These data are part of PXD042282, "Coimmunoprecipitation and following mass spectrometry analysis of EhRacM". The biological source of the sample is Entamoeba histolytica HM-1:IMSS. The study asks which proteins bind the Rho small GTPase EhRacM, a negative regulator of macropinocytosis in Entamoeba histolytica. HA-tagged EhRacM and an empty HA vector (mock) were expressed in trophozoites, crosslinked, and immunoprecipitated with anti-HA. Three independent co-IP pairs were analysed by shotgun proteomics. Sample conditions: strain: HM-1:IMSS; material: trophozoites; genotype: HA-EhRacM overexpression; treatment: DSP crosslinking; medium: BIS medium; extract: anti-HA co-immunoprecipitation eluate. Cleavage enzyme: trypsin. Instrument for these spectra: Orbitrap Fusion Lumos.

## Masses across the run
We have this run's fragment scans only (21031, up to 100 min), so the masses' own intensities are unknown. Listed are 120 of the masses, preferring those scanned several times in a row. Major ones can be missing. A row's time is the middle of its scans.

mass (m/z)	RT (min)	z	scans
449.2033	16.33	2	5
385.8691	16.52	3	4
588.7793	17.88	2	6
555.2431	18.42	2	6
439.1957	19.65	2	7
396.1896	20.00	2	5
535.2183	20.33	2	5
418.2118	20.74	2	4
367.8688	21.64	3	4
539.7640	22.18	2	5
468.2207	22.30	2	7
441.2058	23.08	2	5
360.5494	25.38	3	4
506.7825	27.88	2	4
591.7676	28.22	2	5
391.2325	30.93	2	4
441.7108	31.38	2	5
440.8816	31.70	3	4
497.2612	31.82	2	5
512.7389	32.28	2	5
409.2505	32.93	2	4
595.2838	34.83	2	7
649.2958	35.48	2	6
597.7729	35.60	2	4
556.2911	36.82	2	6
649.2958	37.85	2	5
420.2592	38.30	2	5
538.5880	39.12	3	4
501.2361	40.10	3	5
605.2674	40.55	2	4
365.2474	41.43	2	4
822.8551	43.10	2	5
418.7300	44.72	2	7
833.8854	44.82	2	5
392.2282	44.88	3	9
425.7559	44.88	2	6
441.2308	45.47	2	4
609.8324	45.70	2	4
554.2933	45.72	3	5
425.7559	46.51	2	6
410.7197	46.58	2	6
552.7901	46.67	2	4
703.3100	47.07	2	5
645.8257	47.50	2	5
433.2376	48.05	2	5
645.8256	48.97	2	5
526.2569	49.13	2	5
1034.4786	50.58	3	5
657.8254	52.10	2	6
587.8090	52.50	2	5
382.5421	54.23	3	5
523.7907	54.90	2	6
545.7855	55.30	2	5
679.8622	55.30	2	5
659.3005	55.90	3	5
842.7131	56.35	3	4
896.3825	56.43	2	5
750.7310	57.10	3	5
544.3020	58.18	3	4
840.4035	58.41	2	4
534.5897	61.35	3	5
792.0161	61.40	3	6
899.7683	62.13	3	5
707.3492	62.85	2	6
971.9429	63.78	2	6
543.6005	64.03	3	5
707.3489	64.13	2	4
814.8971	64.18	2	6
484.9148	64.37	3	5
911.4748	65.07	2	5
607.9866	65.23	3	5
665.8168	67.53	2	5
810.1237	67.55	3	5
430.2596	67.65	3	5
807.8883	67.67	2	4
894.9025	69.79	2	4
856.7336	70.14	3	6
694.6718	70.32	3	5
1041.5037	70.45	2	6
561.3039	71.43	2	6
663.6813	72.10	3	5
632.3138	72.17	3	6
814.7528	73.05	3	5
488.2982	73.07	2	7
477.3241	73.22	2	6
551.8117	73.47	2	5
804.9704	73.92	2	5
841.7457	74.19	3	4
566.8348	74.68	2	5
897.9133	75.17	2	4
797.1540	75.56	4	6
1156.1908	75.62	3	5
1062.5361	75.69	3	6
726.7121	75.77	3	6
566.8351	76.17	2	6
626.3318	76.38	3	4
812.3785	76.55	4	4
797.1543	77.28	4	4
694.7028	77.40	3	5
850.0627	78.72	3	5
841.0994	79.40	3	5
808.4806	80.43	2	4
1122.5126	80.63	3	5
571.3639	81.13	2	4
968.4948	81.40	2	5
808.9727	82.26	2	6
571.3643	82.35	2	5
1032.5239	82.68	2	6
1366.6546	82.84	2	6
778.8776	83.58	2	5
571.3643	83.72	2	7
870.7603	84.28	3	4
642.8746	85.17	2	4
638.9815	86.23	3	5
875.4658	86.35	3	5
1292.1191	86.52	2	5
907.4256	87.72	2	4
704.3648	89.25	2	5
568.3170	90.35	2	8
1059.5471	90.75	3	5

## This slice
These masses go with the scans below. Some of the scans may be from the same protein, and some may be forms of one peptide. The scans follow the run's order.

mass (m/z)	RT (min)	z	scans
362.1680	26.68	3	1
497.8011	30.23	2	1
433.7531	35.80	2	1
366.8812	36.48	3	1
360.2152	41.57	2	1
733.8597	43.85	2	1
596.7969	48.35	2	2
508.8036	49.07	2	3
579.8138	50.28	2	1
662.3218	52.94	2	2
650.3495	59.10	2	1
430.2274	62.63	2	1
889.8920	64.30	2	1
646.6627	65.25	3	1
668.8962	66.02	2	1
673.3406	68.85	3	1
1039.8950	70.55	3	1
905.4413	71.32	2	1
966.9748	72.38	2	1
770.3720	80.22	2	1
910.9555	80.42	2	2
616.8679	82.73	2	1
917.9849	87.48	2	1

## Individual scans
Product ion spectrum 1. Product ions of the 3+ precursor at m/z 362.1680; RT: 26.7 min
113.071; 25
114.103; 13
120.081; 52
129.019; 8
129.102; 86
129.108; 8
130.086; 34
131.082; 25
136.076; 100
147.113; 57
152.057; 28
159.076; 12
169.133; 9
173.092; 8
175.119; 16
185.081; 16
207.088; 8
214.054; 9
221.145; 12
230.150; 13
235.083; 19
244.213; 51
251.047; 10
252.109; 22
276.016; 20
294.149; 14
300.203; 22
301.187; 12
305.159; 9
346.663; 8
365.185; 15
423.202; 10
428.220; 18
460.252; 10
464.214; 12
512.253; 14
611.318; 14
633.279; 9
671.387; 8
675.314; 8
Assignment: GTNHYFAM[+15.9949]K (very strong, 99%)
Fragment annotation: imm(Y) at 136.076 | y1-18 at 129.102 | y1 at 147.113 | imm(F) at 120.081 | y1-17 at 130.086 | a2 at 131.082 | y3 at 365.185 | y2 at 294.149 | y5-64 at 611.318 | y4 at 512.253 | y2-64 at 230.150 | b2 at 159.076 | y3-64 at 301.187 | y5 at 675.314

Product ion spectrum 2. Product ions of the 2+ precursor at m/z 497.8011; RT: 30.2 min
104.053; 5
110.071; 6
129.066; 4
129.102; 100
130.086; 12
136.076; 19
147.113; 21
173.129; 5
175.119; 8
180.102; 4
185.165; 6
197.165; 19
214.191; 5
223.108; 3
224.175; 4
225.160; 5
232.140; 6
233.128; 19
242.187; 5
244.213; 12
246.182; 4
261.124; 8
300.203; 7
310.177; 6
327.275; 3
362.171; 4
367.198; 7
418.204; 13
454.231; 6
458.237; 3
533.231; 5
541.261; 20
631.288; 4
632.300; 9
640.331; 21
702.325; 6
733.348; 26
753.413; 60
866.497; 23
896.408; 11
Assignment: KIIVSSGYK (very strong, 99%)
Fragment annotation: y1-18 at 129.102 | y7 at 753.413 | y8 at 866.497 | y6 at 640.331 | y1 at 147.113 | y5 at 541.261 | imm(Y) at 136.076 | y1-17 at 130.086 | y3 at 367.198 | y4 at 454.231 | y2 at 310.177 | b2 at 242.187 | a2 at 214.191 | b2-17 at 225.160 | b2-18 at 224.175 | a3 at 327.275

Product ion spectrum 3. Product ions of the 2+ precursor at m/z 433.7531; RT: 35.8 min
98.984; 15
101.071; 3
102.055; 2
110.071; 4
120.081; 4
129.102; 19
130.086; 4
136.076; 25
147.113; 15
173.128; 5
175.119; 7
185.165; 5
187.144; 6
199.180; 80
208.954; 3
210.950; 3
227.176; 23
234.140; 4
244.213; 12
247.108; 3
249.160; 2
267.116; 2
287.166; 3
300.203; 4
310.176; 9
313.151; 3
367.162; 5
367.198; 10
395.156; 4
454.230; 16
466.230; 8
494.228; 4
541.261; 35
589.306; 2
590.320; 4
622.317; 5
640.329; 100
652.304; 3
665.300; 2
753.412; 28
Relative to scan 2, this peptide measures about 128.10 Da lighter. Recurring here: that scan's y1, y2, y3, y4, y5, y6 and y7.
Assignment: IIVSSGYK (very strong, 99%)
Fragment annotation: y6 at 640.329 | a2 at 199.180 | y5 at 541.261 | y7 at 753.412 | imm(Y) at 136.076 | b2 at 227.176 | y1-18 at 129.102 | y4 at 454.230 | y1 at 147.113 | y3 at 367.198 | y2 at 310.176 | y6-18 at 622.317 | internal-SSGY at 395.156 | y1-17 at 130.086

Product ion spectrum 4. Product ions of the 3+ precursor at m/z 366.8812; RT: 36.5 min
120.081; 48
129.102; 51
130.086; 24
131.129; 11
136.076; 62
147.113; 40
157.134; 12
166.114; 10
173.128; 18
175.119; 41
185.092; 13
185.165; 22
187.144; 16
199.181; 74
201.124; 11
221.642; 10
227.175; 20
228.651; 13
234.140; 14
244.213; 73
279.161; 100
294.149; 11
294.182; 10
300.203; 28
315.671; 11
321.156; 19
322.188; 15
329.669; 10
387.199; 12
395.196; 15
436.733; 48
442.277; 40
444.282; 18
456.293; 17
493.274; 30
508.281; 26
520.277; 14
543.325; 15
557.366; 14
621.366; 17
Assignment: LLVTDPERR (very strong, 99%)
Fragment annotation: y4(2+) at 279.161 | a2 at 199.181 | y7(2+) at 436.733 | y1 at 175.119 | y8(2+) at 493.274 | b2 at 227.175 | b6-18 at 621.366 | y6(2+) at 387.199 | y2(2+) at 166.114

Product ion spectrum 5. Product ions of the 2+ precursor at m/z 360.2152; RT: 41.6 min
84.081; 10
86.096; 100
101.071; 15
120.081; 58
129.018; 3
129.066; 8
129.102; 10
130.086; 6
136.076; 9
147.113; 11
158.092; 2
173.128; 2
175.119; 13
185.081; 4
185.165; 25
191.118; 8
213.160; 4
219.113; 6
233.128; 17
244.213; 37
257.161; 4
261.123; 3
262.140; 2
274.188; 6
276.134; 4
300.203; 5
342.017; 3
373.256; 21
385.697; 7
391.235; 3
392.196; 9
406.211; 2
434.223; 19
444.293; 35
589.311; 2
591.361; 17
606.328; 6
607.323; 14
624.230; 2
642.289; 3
Assignment: GAFAVVR (very strong, 99%)
Fragment annotation: imm(F) at 120.081 | y4 at 444.293 | y3 at 373.256 | y5 at 591.361 | a2 at 101.071 | y1 at 175.119 | b2 at 129.066 | y2 at 274.188 | y2-17 at 257.161 | b3 at 276.134 | y1-17 at 158.092

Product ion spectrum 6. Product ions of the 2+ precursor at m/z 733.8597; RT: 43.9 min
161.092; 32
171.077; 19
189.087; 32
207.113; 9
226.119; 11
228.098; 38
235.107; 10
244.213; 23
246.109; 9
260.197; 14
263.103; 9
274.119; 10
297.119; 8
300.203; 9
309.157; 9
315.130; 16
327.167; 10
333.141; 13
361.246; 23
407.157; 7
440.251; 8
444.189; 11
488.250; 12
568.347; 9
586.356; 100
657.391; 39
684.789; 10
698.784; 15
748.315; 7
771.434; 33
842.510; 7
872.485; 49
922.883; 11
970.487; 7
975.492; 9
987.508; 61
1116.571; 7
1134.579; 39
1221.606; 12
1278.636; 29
Assignment: STGSFDTNAPQTLK (very strong, 99%)
Fragment annotation: y5 at 586.356 | y9 at 987.508 | y8 at 872.485 | y10 at 1134.579 | y6 at 657.391 | b3-18 at 228.098 | y7 at 771.434 | a2 at 161.092 | b2 at 189.087 | y12 at 1278.636 | y3 at 361.246 | b2-18 at 171.077 | b4-18 at 315.130 | y2 at 260.197 | b4 at 333.141 | y11 at 1221.606 | internal-PQ at 226.119 | internal-SF at 235.107 | internal-PQT at 327.167 | internal-SF-28 at 207.113 | b3 at 246.109 | y5-18 at 568.347 | internal-FD at 263.103 | internal-PQT-18 at 309.157 | internal-PQTL at 440.251 | y9-17 at 970.487 | y10-18 at 1116.571 | internal-GSFD at 407.157

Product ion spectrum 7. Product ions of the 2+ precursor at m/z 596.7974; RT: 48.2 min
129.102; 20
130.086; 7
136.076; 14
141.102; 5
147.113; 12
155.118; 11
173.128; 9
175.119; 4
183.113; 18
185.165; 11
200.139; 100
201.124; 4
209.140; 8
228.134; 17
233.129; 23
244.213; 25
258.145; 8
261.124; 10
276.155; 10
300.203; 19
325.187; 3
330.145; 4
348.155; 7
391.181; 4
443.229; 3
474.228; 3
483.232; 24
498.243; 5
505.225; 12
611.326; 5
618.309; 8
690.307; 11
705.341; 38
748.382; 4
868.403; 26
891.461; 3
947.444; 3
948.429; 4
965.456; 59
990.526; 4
Assignment: NLPYSINDEK (very strong, 99%)
Fragment annotation: a2 at 200.139 | y8 at 965.456 | y6 at 705.341 | y7 at 868.403 | y8(2+) at 483.232 | internal-PY-28 at 233.129 | y1-18 at 129.102 | internal-SI-18 at 183.113 | b2 at 228.134 | imm(Y) at 136.076 | y4 at 505.225 | y1 at 147.113 | internal-PYSIND at 690.307 | internal-PY at 261.124 | y2 at 276.155 | internal-SI-28 at 173.128 | y2-18 at 258.145 | y5 at 618.309 | internal-PYS at 348.155 | y1-17 at 130.086 | y8-17 at 948.429 | internal-SI at 201.124 | y3 at 391.181 | internal-PYS-18 at 330.145 | y8-18 at 947.444 | y8-18(2+) at 474.228 | b3 at 325.187

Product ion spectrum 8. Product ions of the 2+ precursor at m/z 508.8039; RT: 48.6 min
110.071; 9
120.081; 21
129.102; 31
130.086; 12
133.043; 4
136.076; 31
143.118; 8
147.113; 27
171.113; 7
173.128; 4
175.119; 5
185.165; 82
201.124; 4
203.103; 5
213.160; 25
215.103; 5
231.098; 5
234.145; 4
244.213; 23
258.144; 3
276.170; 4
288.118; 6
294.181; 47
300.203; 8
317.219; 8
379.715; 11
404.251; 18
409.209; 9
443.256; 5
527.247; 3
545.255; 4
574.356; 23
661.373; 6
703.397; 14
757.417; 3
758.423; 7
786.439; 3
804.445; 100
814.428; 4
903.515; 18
Assignment: IVTEGISGLK (very strong, 99%)
Fragment annotation: y8 at 804.445 | a2 at 185.165 | y1-18 at 129.102 | y1 at 147.113 | b2 at 213.160 | y6 at 574.356 | y9 at 903.515 | y4 at 404.251 | y7 at 703.397 | y1-17 at 130.086 | internal-GI-28 at 143.118 | y3 at 317.219 | internal-GI at 171.113 | internal-TEG at 288.118 | internal-TE-28 at 203.103 | internal-TE at 231.098 | internal-VT at 201.124 | internal-VT-28 at 173.128 | y8-18 at 786.439 | internal-GIS at 258.144

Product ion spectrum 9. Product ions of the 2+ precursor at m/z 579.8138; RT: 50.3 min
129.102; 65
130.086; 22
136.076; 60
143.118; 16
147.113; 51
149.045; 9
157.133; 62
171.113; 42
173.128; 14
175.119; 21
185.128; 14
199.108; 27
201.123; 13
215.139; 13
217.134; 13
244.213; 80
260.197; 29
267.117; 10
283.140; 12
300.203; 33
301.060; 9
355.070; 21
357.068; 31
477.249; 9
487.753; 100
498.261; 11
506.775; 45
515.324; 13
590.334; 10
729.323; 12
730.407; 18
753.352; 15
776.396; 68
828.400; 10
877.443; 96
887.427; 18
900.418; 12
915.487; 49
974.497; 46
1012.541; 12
Assignment: AIPTGELC[+57.0215]AVK (very strong, 99%)
Fragment annotation: y9(2+) at 487.753 | y8 at 877.443 | y7 at 776.396 | y1-18 at 129.102 | a2 at 157.133 | y1 at 147.113 | y9 at 974.497 | y1-17 at 130.086 | b2 at 185.128 | y5 at 590.334 | y4 at 477.249
Likely co-fragmented peptide: FPGQLNQDLK [z=2] - y2 at 260.197 | y6 at 730.407 | b8 at 900.418 | y8 at 915.487 | y9 at 1012.541

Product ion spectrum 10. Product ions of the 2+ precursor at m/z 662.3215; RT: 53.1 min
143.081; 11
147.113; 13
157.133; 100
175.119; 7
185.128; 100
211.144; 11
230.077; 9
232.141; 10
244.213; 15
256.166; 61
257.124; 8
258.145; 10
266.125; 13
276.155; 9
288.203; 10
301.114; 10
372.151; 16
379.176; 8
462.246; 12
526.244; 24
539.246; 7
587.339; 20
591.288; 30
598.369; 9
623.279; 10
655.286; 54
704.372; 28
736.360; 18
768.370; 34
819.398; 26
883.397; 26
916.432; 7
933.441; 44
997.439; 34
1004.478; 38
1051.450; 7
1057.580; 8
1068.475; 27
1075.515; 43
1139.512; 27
Assignment: ALAANDIEFM[+15.9949]GR (very strong, 99%)
Fragment annotation: a2 at 157.133 | b2 at 185.128 | b3 at 256.166 | y5 at 655.286 | y8-64 at 933.441 | y10-64 at 1075.515 | y9-64 at 1004.478 | y8 at 997.439 | y6 at 768.370 | y5-64 at 591.288 | y6-64 at 704.372 | y9 at 1068.475 | y10 at 1139.512 | y7-64 at 819.398 | y7 at 883.397 | y4 at 526.244 | internal-AAND at 372.151 | y4-64 at 462.246 | internal-AA at 143.081 | internal-AND at 301.114 | y2 at 232.141 | internal-ND at 230.077 | y3 at 379.176 | internal-AAN at 257.124 | y1 at 175.119 | y9-17 at 1051.450 | b6-17 at 539.246
Likely co-fragmented peptide: HQELDIPTIEK [z=2] - y1 at 147.113 | b2 at 266.125 | y2 at 276.155 | y5 at 587.339 | b5 at 623.279 | b6 at 736.360 | y9 at 1057.580

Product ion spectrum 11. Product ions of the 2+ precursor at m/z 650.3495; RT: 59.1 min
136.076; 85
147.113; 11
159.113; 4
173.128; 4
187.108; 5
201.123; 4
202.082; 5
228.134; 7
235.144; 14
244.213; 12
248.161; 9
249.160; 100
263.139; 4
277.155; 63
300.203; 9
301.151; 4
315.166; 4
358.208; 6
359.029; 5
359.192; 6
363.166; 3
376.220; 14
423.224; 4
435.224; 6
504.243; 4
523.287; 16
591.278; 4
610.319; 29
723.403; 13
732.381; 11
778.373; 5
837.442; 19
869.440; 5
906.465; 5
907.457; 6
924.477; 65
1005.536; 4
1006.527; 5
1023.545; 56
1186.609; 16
Assignment: IYVSNLSFQTK (very strong, 99%)
Fragment annotation: a2 at 249.160 | imm(Y) at 136.076 | b8 at 924.477 | b2 at 277.155 | y9 at 1023.545 | y5 at 610.319 | y7 at 837.442 | y10 at 1186.609 | y4 at 523.287 | internal-YV-28 at 235.144 | b3 at 376.220 | y6 at 723.403 | y1 at 147.113 | y2 at 248.161 | internal-NL at 228.134 | b3-18 at 358.208 | y3-17 at 359.192 | b8-17 at 907.457 | y9-17 at 1006.527 | internal-VS at 187.108 | b8-18 at 906.465 | internal-SN at 202.082 | internal-LS-28 at 173.128 | internal-YV at 263.139 | internal-SNL at 315.166 | y9-18 at 1005.536 | internal-VSN at 301.151 | internal-VS-28 at 159.113 | internal-LS at 201.123 | internal-SFQ at 363.166

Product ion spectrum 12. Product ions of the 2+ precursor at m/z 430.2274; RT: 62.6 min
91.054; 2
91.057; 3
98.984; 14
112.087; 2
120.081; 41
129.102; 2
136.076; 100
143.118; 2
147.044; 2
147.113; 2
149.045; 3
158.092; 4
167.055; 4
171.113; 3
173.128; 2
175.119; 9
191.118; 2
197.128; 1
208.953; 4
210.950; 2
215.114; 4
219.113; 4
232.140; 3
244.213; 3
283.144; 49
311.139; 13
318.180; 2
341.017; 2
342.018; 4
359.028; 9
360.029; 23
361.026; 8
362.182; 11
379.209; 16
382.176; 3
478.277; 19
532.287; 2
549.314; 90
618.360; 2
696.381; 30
Assignment: YFAVFGR (very strong, 99%)
Fragment annotation: imm(Y) at 136.076 | y5 at 549.314 | a2 at 283.144 | imm(F) at 120.081 | y6 at 696.381 | y4 at 478.277 | y3 at 379.209 | b2 at 311.139 | y3-17 at 362.182 | y1 at 175.119 | y1-17 at 158.092 | y2-17 at 215.114 | internal-FA at 219.113 | internal-AV at 171.113 | b3 at 382.176 | y2 at 232.140 | internal-FA-28 at 191.118 | internal-AV-28 at 143.118 | imm(R-17) at 112.087 | internal-FAV at 318.180 | y5-17 at 532.287

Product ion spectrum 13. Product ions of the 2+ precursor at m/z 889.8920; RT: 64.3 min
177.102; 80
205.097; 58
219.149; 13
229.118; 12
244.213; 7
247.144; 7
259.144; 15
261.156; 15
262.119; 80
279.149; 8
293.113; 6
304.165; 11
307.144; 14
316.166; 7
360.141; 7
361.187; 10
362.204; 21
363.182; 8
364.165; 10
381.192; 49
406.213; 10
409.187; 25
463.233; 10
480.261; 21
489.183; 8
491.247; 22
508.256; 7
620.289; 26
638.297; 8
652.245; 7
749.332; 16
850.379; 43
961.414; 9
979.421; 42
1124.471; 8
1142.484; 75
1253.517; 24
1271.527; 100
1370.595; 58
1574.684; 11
Assignment: GFGFVEYETEEETNK (very strong, 99%)
Fragment annotation: y10 at 1271.527 | b3 at 262.119 | a2 at 177.102 | y9 at 1142.484 | b2 at 205.097 | y11 at 1370.595 | a4 at 381.192 | y7 at 850.379 | y8 at 979.421 | y5 at 620.289 | b4 at 409.187 | y10-18 at 1253.517 | y4 at 491.247 | a5 at 480.261 | y3 at 362.204 | y6 at 749.332 | y2 at 261.156 | internal-FV-28 at 219.149 | internal-VE at 229.118 | internal-GFV at 304.165 | y13 at 1574.684 | y8-18 at 961.414 | internal-ETEE at 489.183 | y9-18 at 1124.471 | b5 at 508.256 | internal-ETE at 360.141 | internal-FV at 247.144 | internal-EY at 293.113

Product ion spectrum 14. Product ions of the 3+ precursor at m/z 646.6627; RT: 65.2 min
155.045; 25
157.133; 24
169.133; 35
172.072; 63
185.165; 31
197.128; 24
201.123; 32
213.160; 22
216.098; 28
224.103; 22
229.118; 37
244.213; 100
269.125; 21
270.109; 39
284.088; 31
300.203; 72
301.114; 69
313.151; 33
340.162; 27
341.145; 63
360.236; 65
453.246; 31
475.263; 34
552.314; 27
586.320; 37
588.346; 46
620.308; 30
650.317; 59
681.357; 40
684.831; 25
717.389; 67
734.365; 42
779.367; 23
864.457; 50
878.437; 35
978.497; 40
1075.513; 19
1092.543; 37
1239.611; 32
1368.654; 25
Assignment: QSAAIVEFNNFEIDGRK (very strong, 99%)
Fragment annotation: y6 at 717.389 | y3 at 360.236 | b4-17 at 341.145 | y7 at 864.457 | y5 at 588.346 | y12(2+) at 734.365 | y8 at 978.497 | b7-18 at 681.357 | b3-17 at 270.109 | internal-VE at 229.118 | y9 at 1092.543 | y4 at 475.263 | internal-VE-28 at 201.123 | y10 at 1239.611 | b5-18 at 453.246 | internal-IV-28 at 185.165 | y10(2+) at 620.308 | b2 at 216.098 | b6-18 at 552.314 | b4-18 at 340.162 | y11 at 1368.654 | y11(2+) at 684.831 | internal-IV at 213.160 | b3-18 at 269.125 | y9-17 at 1075.513

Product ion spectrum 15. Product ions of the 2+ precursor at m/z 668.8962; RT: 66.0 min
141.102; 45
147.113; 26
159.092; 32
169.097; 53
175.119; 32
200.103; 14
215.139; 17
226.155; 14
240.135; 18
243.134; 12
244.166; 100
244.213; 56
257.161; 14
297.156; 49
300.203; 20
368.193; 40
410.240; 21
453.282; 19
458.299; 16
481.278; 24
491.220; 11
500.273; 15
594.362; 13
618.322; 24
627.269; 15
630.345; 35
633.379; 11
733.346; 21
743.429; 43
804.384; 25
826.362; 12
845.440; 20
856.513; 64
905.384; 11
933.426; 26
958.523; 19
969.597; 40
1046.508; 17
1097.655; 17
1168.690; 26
Assignment: APAQIILGDTLPK (very strong, 99%)
Fragment annotation: y2 at 244.166 | y8 at 856.513 | b2 at 169.097 | internal-PAQ at 297.156 | a2 at 141.102 | y7 at 743.429 | b4 at 368.193 | y9 at 969.597 | y6 at 630.345 | y11 at 1168.690 | y1 at 147.113 | b5 at 481.278 | internal-PAQI at 410.240 | a5 at 453.282 | b3 at 240.135 | y10 at 1097.655 | internal-TL at 215.139 | y4 at 458.299 | internal-AQ at 200.103 | y2-18 at 226.155 | b6 at 594.362 | y12(2+) at 633.379

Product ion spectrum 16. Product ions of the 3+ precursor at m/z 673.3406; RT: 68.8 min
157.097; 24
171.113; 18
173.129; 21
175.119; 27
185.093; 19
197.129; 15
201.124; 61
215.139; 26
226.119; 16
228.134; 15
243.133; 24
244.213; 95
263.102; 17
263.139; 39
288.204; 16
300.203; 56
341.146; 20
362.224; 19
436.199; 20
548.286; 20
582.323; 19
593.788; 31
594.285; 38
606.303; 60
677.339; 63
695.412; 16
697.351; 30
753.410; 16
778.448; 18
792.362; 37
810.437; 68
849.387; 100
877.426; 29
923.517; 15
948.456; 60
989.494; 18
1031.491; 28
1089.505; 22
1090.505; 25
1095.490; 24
Assignment: DIKPENILM[+15.9949]VGDAGLTC[+57.0215]R (very strong, 99%)
Fragment annotation: y8 at 849.387 | b7 at 810.437 | y6 at 677.339 | a2 at 201.124 | y5 at 606.303 | y9 at 948.456 | y7 at 792.362 | b6 at 697.351 | y10-64 at 1031.491 | y1 at 175.119 | internal-LT at 215.139 | y10 at 1095.490 | internal-VG at 157.097 | internal-PEN at 341.146 | y3 at 436.199 | internal-GL at 171.113 | internal-LT-18 at 197.129 | b8 at 923.517 | internal-NI at 228.134

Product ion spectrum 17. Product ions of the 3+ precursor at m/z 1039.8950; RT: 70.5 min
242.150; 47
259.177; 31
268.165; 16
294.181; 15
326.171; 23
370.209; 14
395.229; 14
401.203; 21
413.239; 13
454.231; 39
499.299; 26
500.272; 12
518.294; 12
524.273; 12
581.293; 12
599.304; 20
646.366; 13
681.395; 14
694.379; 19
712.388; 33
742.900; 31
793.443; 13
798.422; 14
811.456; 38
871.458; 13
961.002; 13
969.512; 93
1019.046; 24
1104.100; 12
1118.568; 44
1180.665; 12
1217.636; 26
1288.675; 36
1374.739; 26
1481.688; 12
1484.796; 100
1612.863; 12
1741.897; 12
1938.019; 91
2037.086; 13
Assignment: GIAQPTITEGIVPVEQPVAVTQEEIDKQK (very strong, 99%)
Fragment annotation: y13 at 1484.796 | y17(2+) at 969.512 | y17 at 1938.019 | b3 at 242.150 | y9 at 1118.568 | internal-PVEQ at 454.231 | y11 at 1288.675 | y13(2+) at 742.900 | y10 at 1217.636 | y25(2+) at 1374.739 | y18(2+) at 1019.046 | internal-PVE at 326.171 | internal-ITEG at 401.203 | internal-PTITEG at 599.304 | y12(2+) at 694.379 | internal-PVA at 268.165 | b4 at 370.209 | b7 at 681.395 | y14-17(2+) at 798.422 | y18 at 2037.086 | internal-PTIT at 413.239 | y17-17(2+) at 961.002 | y15(2+) at 871.458 | y20(2+) at 1104.100 | y14 at 1612.863 | y15 at 1741.897 | y4 at 518.294 | b12 at 1180.665

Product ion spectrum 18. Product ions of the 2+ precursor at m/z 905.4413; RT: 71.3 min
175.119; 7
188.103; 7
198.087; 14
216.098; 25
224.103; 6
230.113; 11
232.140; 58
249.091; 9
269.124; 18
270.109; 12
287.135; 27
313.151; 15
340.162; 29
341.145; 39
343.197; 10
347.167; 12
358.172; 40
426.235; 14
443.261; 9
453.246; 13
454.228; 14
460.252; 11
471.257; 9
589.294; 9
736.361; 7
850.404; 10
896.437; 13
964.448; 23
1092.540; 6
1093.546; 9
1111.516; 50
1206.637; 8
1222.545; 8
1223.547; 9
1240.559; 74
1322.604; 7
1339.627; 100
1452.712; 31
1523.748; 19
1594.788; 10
Against scan 14, this peptide measures about 128.10 Da lighter. Shared peaks include that scan's b2. Moved by the same mass: that scan's y3 to 232.140 (y2 here), y4 to 347.167 (y3 here), y5 to 460.252 (y4 here), y6 to 589.294 (y5 here), y7 to 736.361 (y6 here).
Assignment: QSAAIVEFNNFEIDGR (very strong, 99%)
Fragment annotation: y11 at 1339.627 | y10 at 1240.559 | y2 at 232.140 | y9 at 1111.516 | b4 at 358.172 | b4-17 at 341.145 | y12 at 1452.712 | b4-18 at 340.162 | b3 at 287.135 | b2 at 216.098 | y8 at 964.448 | y13 at 1523.748 | b3-18 at 269.124 | b2-18 at 198.087 | b5-17 at 454.228 | b5-18 at 453.246 | p-18(2+) at 896.437 | y3 at 347.167 | b3-17 at 270.109 | internal-SAA at 230.113 | y4 at 460.252 | y14 at 1594.788 | internal-SAAI at 343.197 | y7 at 850.404 | y5 at 589.294 | b5 at 471.257 | a5 at 443.261 | y10-18 13C at 1223.547 | y10-18 at 1222.545 | y11-17 at 1322.604 | y1 at 175.119 | y6 at 736.361 | a2 at 188.103

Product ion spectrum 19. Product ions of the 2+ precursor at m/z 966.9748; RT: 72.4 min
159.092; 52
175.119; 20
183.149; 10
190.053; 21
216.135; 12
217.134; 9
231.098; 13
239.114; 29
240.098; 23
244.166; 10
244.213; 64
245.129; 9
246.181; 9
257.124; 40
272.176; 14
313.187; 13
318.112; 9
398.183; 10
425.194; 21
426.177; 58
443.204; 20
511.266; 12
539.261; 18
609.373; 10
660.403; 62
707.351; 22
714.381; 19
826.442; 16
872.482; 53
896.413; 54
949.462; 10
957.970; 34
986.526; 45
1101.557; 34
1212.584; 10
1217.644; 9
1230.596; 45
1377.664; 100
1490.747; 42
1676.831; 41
Assignment: QQWIFEDNPDGTTIIR (very strong, 99%)
Fragment annotation: y12 at 1377.664 | y6 at 660.403 | b3-17 at 426.177 | y8 at 872.482 | imm(W) at 159.092 | y9 at 986.526 | y11 at 1230.596 | y13 at 1490.747 | y14 at 1676.831 | b2 at 257.124 | p-18(2+) at 957.970 | y10 at 1101.557 | b2-18 at 239.114 | b2-17 at 240.098 | b3-18 at 425.194 | y1 at 175.119 | b3 at 443.204 | b4-17 at 539.261 | y11-18 at 1212.584

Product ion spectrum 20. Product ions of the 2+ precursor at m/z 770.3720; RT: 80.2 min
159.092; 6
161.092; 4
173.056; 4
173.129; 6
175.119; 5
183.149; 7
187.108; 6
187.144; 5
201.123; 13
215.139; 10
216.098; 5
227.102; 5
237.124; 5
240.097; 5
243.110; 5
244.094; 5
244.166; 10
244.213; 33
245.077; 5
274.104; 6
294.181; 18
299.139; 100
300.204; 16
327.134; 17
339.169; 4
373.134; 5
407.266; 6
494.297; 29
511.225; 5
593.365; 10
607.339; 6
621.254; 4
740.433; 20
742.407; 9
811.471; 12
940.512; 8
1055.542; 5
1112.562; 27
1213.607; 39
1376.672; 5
Assignment: YYTGDEAFVSLFK (very strong, 99%)
Fragment annotation: a2 at 299.139 | y11 at 1213.607 | y4 at 494.297 | y10 at 1112.562 | y6 at 740.433 | y2 at 294.181 | b2 at 327.134 | internal-SL at 201.123 | y7 at 811.471 | y5 at 593.365 | y8 at 940.512 | y3 at 407.266 | internal-SL-28 at 173.129 | internal-TGD at 274.104 | internal-VS at 187.108 | y9 at 1055.542 | internal-GDEA at 373.134 | internal-DE at 245.077 | y12 at 1376.672 | internal-GD at 173.056

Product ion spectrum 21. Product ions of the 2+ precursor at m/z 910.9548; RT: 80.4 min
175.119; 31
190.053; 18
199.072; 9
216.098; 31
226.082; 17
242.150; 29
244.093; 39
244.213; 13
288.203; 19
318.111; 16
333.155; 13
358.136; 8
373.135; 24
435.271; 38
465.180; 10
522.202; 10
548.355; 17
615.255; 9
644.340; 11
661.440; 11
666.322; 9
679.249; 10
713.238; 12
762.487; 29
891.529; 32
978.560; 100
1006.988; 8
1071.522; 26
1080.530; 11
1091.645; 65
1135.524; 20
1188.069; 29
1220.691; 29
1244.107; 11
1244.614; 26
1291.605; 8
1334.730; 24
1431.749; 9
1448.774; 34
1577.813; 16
Assignment: NEENNELSETLLFIR (very strong, 99%)
Fragment annotation: y8 at 978.560 | y9 at 1091.645 | b2 at 244.093 | y3 at 435.271 | y12 at 1448.774 | y7 at 891.529 | y1 at 175.119 | a2 at 216.098 | y6 at 762.487 | y10 at 1220.691 | y11 at 1334.730 | b3 at 373.135 | y2 at 288.203 | b2-18 at 226.082 | y4 at 548.355 | y13 at 1577.813 | b6-17 at 713.238 | y5 at 661.440 | y12-17 at 1431.749 | internal-ENN at 358.136

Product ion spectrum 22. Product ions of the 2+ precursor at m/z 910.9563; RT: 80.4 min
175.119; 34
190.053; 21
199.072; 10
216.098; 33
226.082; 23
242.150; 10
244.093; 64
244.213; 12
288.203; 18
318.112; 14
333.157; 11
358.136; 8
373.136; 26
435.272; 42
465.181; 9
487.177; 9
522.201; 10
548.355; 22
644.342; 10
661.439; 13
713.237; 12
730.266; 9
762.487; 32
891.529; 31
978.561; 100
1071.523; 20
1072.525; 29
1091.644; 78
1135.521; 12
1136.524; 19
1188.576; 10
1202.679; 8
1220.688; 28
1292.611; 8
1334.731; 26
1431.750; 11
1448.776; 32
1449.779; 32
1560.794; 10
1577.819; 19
The same precursor as scan 21 and at about the same time. Recurring here: scan 21's y6, y7, y8, y9, y10, y11, y12 and y13.
Assignment: NEENNELSETLLFIR (very strong, 99%)
Fragment annotation: y8 at 978.561 | y9 at 1091.644 | b2 at 244.093 | y3 at 435.272 | y1 at 175.119 | a2 at 216.098 | y12 13C at 1449.779 | y6 at 762.487 | y12 at 1448.776 | y7 at 891.529 | y10 at 1220.688 | y11 at 1334.731 | b3 at 373.136 | b2-18 at 226.082 | y4 at 548.355 | y13 at 1577.819 | y2 at 288.203 | y5 at 661.439 | b6-17 at 713.237 | y12-17 at 1431.750 | y13-17 at 1560.794 | b6 at 730.266 | b4 at 487.177 | internal-ENN at 358.136 | y10-18 at 1202.679

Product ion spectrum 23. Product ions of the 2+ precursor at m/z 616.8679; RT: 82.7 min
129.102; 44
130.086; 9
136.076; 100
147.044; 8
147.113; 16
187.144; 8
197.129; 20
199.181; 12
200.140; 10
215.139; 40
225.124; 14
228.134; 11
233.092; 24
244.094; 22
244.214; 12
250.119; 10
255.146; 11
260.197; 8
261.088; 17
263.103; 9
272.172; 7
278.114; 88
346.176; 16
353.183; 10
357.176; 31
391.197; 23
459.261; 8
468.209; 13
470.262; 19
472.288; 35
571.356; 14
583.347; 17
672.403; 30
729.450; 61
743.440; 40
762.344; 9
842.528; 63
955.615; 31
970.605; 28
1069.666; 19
Assignment: YNLLLNELLK (very strong, 99%)
Fragment annotation: imm(Y) at 136.076 | b2 at 278.114 | y7 at 842.528 | y6 at 729.450 | y1-18 at 129.102 | internal-LNE at 357.176 | y8 at 955.615 | b3 at 391.197 | internal-NE at 244.094 | internal-LLNE at 470.262 | y9 at 1069.666 | b2-17 at 261.088 | y1 at 147.113 | internal-NL at 228.134 | internal-NL-28 at 200.140 | a2 at 250.119 | y1-17 at 130.086 | y2 at 260.197

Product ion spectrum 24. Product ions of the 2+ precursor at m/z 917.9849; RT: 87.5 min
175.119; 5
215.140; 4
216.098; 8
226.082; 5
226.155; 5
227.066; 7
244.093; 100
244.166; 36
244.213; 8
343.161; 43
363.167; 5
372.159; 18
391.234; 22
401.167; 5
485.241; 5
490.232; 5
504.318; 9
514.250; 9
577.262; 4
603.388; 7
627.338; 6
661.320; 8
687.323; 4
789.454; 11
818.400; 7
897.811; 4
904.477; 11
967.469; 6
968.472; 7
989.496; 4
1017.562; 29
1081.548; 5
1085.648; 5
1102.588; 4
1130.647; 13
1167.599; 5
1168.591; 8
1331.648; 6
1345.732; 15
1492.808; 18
Assignment: DQVFSQILDGEVLFPK (very strong, 99%)
Fragment annotation: b2 at 244.093 | b3 at 343.161 | y2 at 244.166 | y9 at 1017.562 | y3 at 391.234 | y13 at 1492.808 | y12 at 1345.732 | y10 at 1130.647 | y8 at 904.477 | y7 at 789.454 | y4 at 504.318 | a2 at 216.098 | b7 at 818.400 | b2-17 at 227.066 | y5 at 603.388 | b12 at 1331.648 | b4 at 490.232 | b2-18 at 226.082 | internal-DGEV at 401.167 | y2-18 at 226.155 | internal-FSQ at 363.167 | b5 at 577.262

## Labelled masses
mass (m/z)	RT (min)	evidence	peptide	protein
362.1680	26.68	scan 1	GTNHYFAM[+15.9949]K	non-specific serine/threonine protein kinase (C4LT85)
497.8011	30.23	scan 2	KIIVSSGYK	Enhancer binding protein 2 (EBP2), putative (C4M6Y8)
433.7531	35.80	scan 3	IIVSSGYK	Enhancer binding protein 2 (EBP2), putative (C4M6Y8)
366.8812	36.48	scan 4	LLVTDPERR	non-specific serine/threonine protein kinase (C4LT85)
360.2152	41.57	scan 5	GAFAVVR	Protein kinase domain containing protein (C4LVP9)
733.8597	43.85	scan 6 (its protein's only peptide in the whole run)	STGSFDTNAPQTLK	LYS1 (rests on one peptide)
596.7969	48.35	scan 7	NLPYSINDEK	Enhancer binding protein 2 (EBP2), putative (C4M6Y8)
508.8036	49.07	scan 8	IVTEGISGLK	Protein kinase domain containing protein (C4LVP9)
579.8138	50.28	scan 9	AIPTGELC[+57.0215]AVK	Protein kinase domain containing protein (C4LVP9)
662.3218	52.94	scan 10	ALAANDIEFM[+15.9949]GR	Enhancer binding protein 2 (EBP2), putative (C4M6Y8)
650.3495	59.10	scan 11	IYVSNLSFQTK	Enhancer binding protein 2 (EBP2), putative (C4M6Y8)
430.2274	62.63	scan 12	YFAVFGR	Enhancer binding protein 2 (EBP2), putative (C4M6Y8)
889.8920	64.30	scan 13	GFGFVEYETEEETNK	Enhancer binding protein 2 (EBP2), putative (C4M6Y8)
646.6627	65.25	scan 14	QSAAIVEFNNFEIDGRK	Enhancer binding protein 2 (EBP2), putative (C4M6Y8)
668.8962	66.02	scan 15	APAQIILGDTLPK	non-specific serine/threonine protein kinase (C4LT85)
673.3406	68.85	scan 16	DIKPENILM[+15.9949]VGDAGLTC[+57.0215]R	Protein kinase domain containing protein (C4LVP9)
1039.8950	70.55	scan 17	GIAQPTITEGIVPVEQPVAVTQEEIDKQK	Protein kinase domain containing protein (C4LVP9)
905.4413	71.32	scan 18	QSAAIVEFNNFEIDGR	Enhancer binding protein 2 (EBP2), putative (C4M6Y8)
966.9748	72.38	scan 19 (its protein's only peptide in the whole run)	QQWIFEDNPDGTTIIR	Ricin B lectin domain-containing protein (C4MAY3) (rests on one peptide)
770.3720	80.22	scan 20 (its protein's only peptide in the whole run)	YYTGDEAFVSLFK	SMP-LTD domain-containing protein (C4M5Z3) (rests on one peptide)
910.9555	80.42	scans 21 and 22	NEENNELSETLLFIR	Enhancer binding protein 2 (EBP2), putative (C4M6Y8)
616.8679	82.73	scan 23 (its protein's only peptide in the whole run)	YNLLLNELLK	Rho guanine nucleotide exchange factor, putative (C4M5I0) (rests on one peptide)
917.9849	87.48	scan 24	DQVFSQILDGEVLFPK	non-specific serine/threonine protein kinase (C4LT85)

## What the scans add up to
- Scans 1, 4, 15 and 24: 4 peptides of non-specific serine/threonine protein kinase (EHI_044640, C4LT85). These scans cover residues 51-59, 255-270, 287-295 and 372-384 of its 384 residues.
- Scans 2, 3, 7, 10, 11, 12, 13, 14, 18, 21 and 22: 10 peptides of Enhancer binding protein 2 (EBP2), putative (EHI_056380, C4M6Y8). These scans cover residues 4-14, 21-27, 42-68, 120-144 and 184-208 of its 219 residues.
- Scans 5, 8, 9, 16 and 17: 5 peptides of Protein kinase domain containing protein (EHI_186820, C4LVP9). These scans cover residues 22-31, 104-110, 114-124, 218-235 and 354-382 of its 419 residues.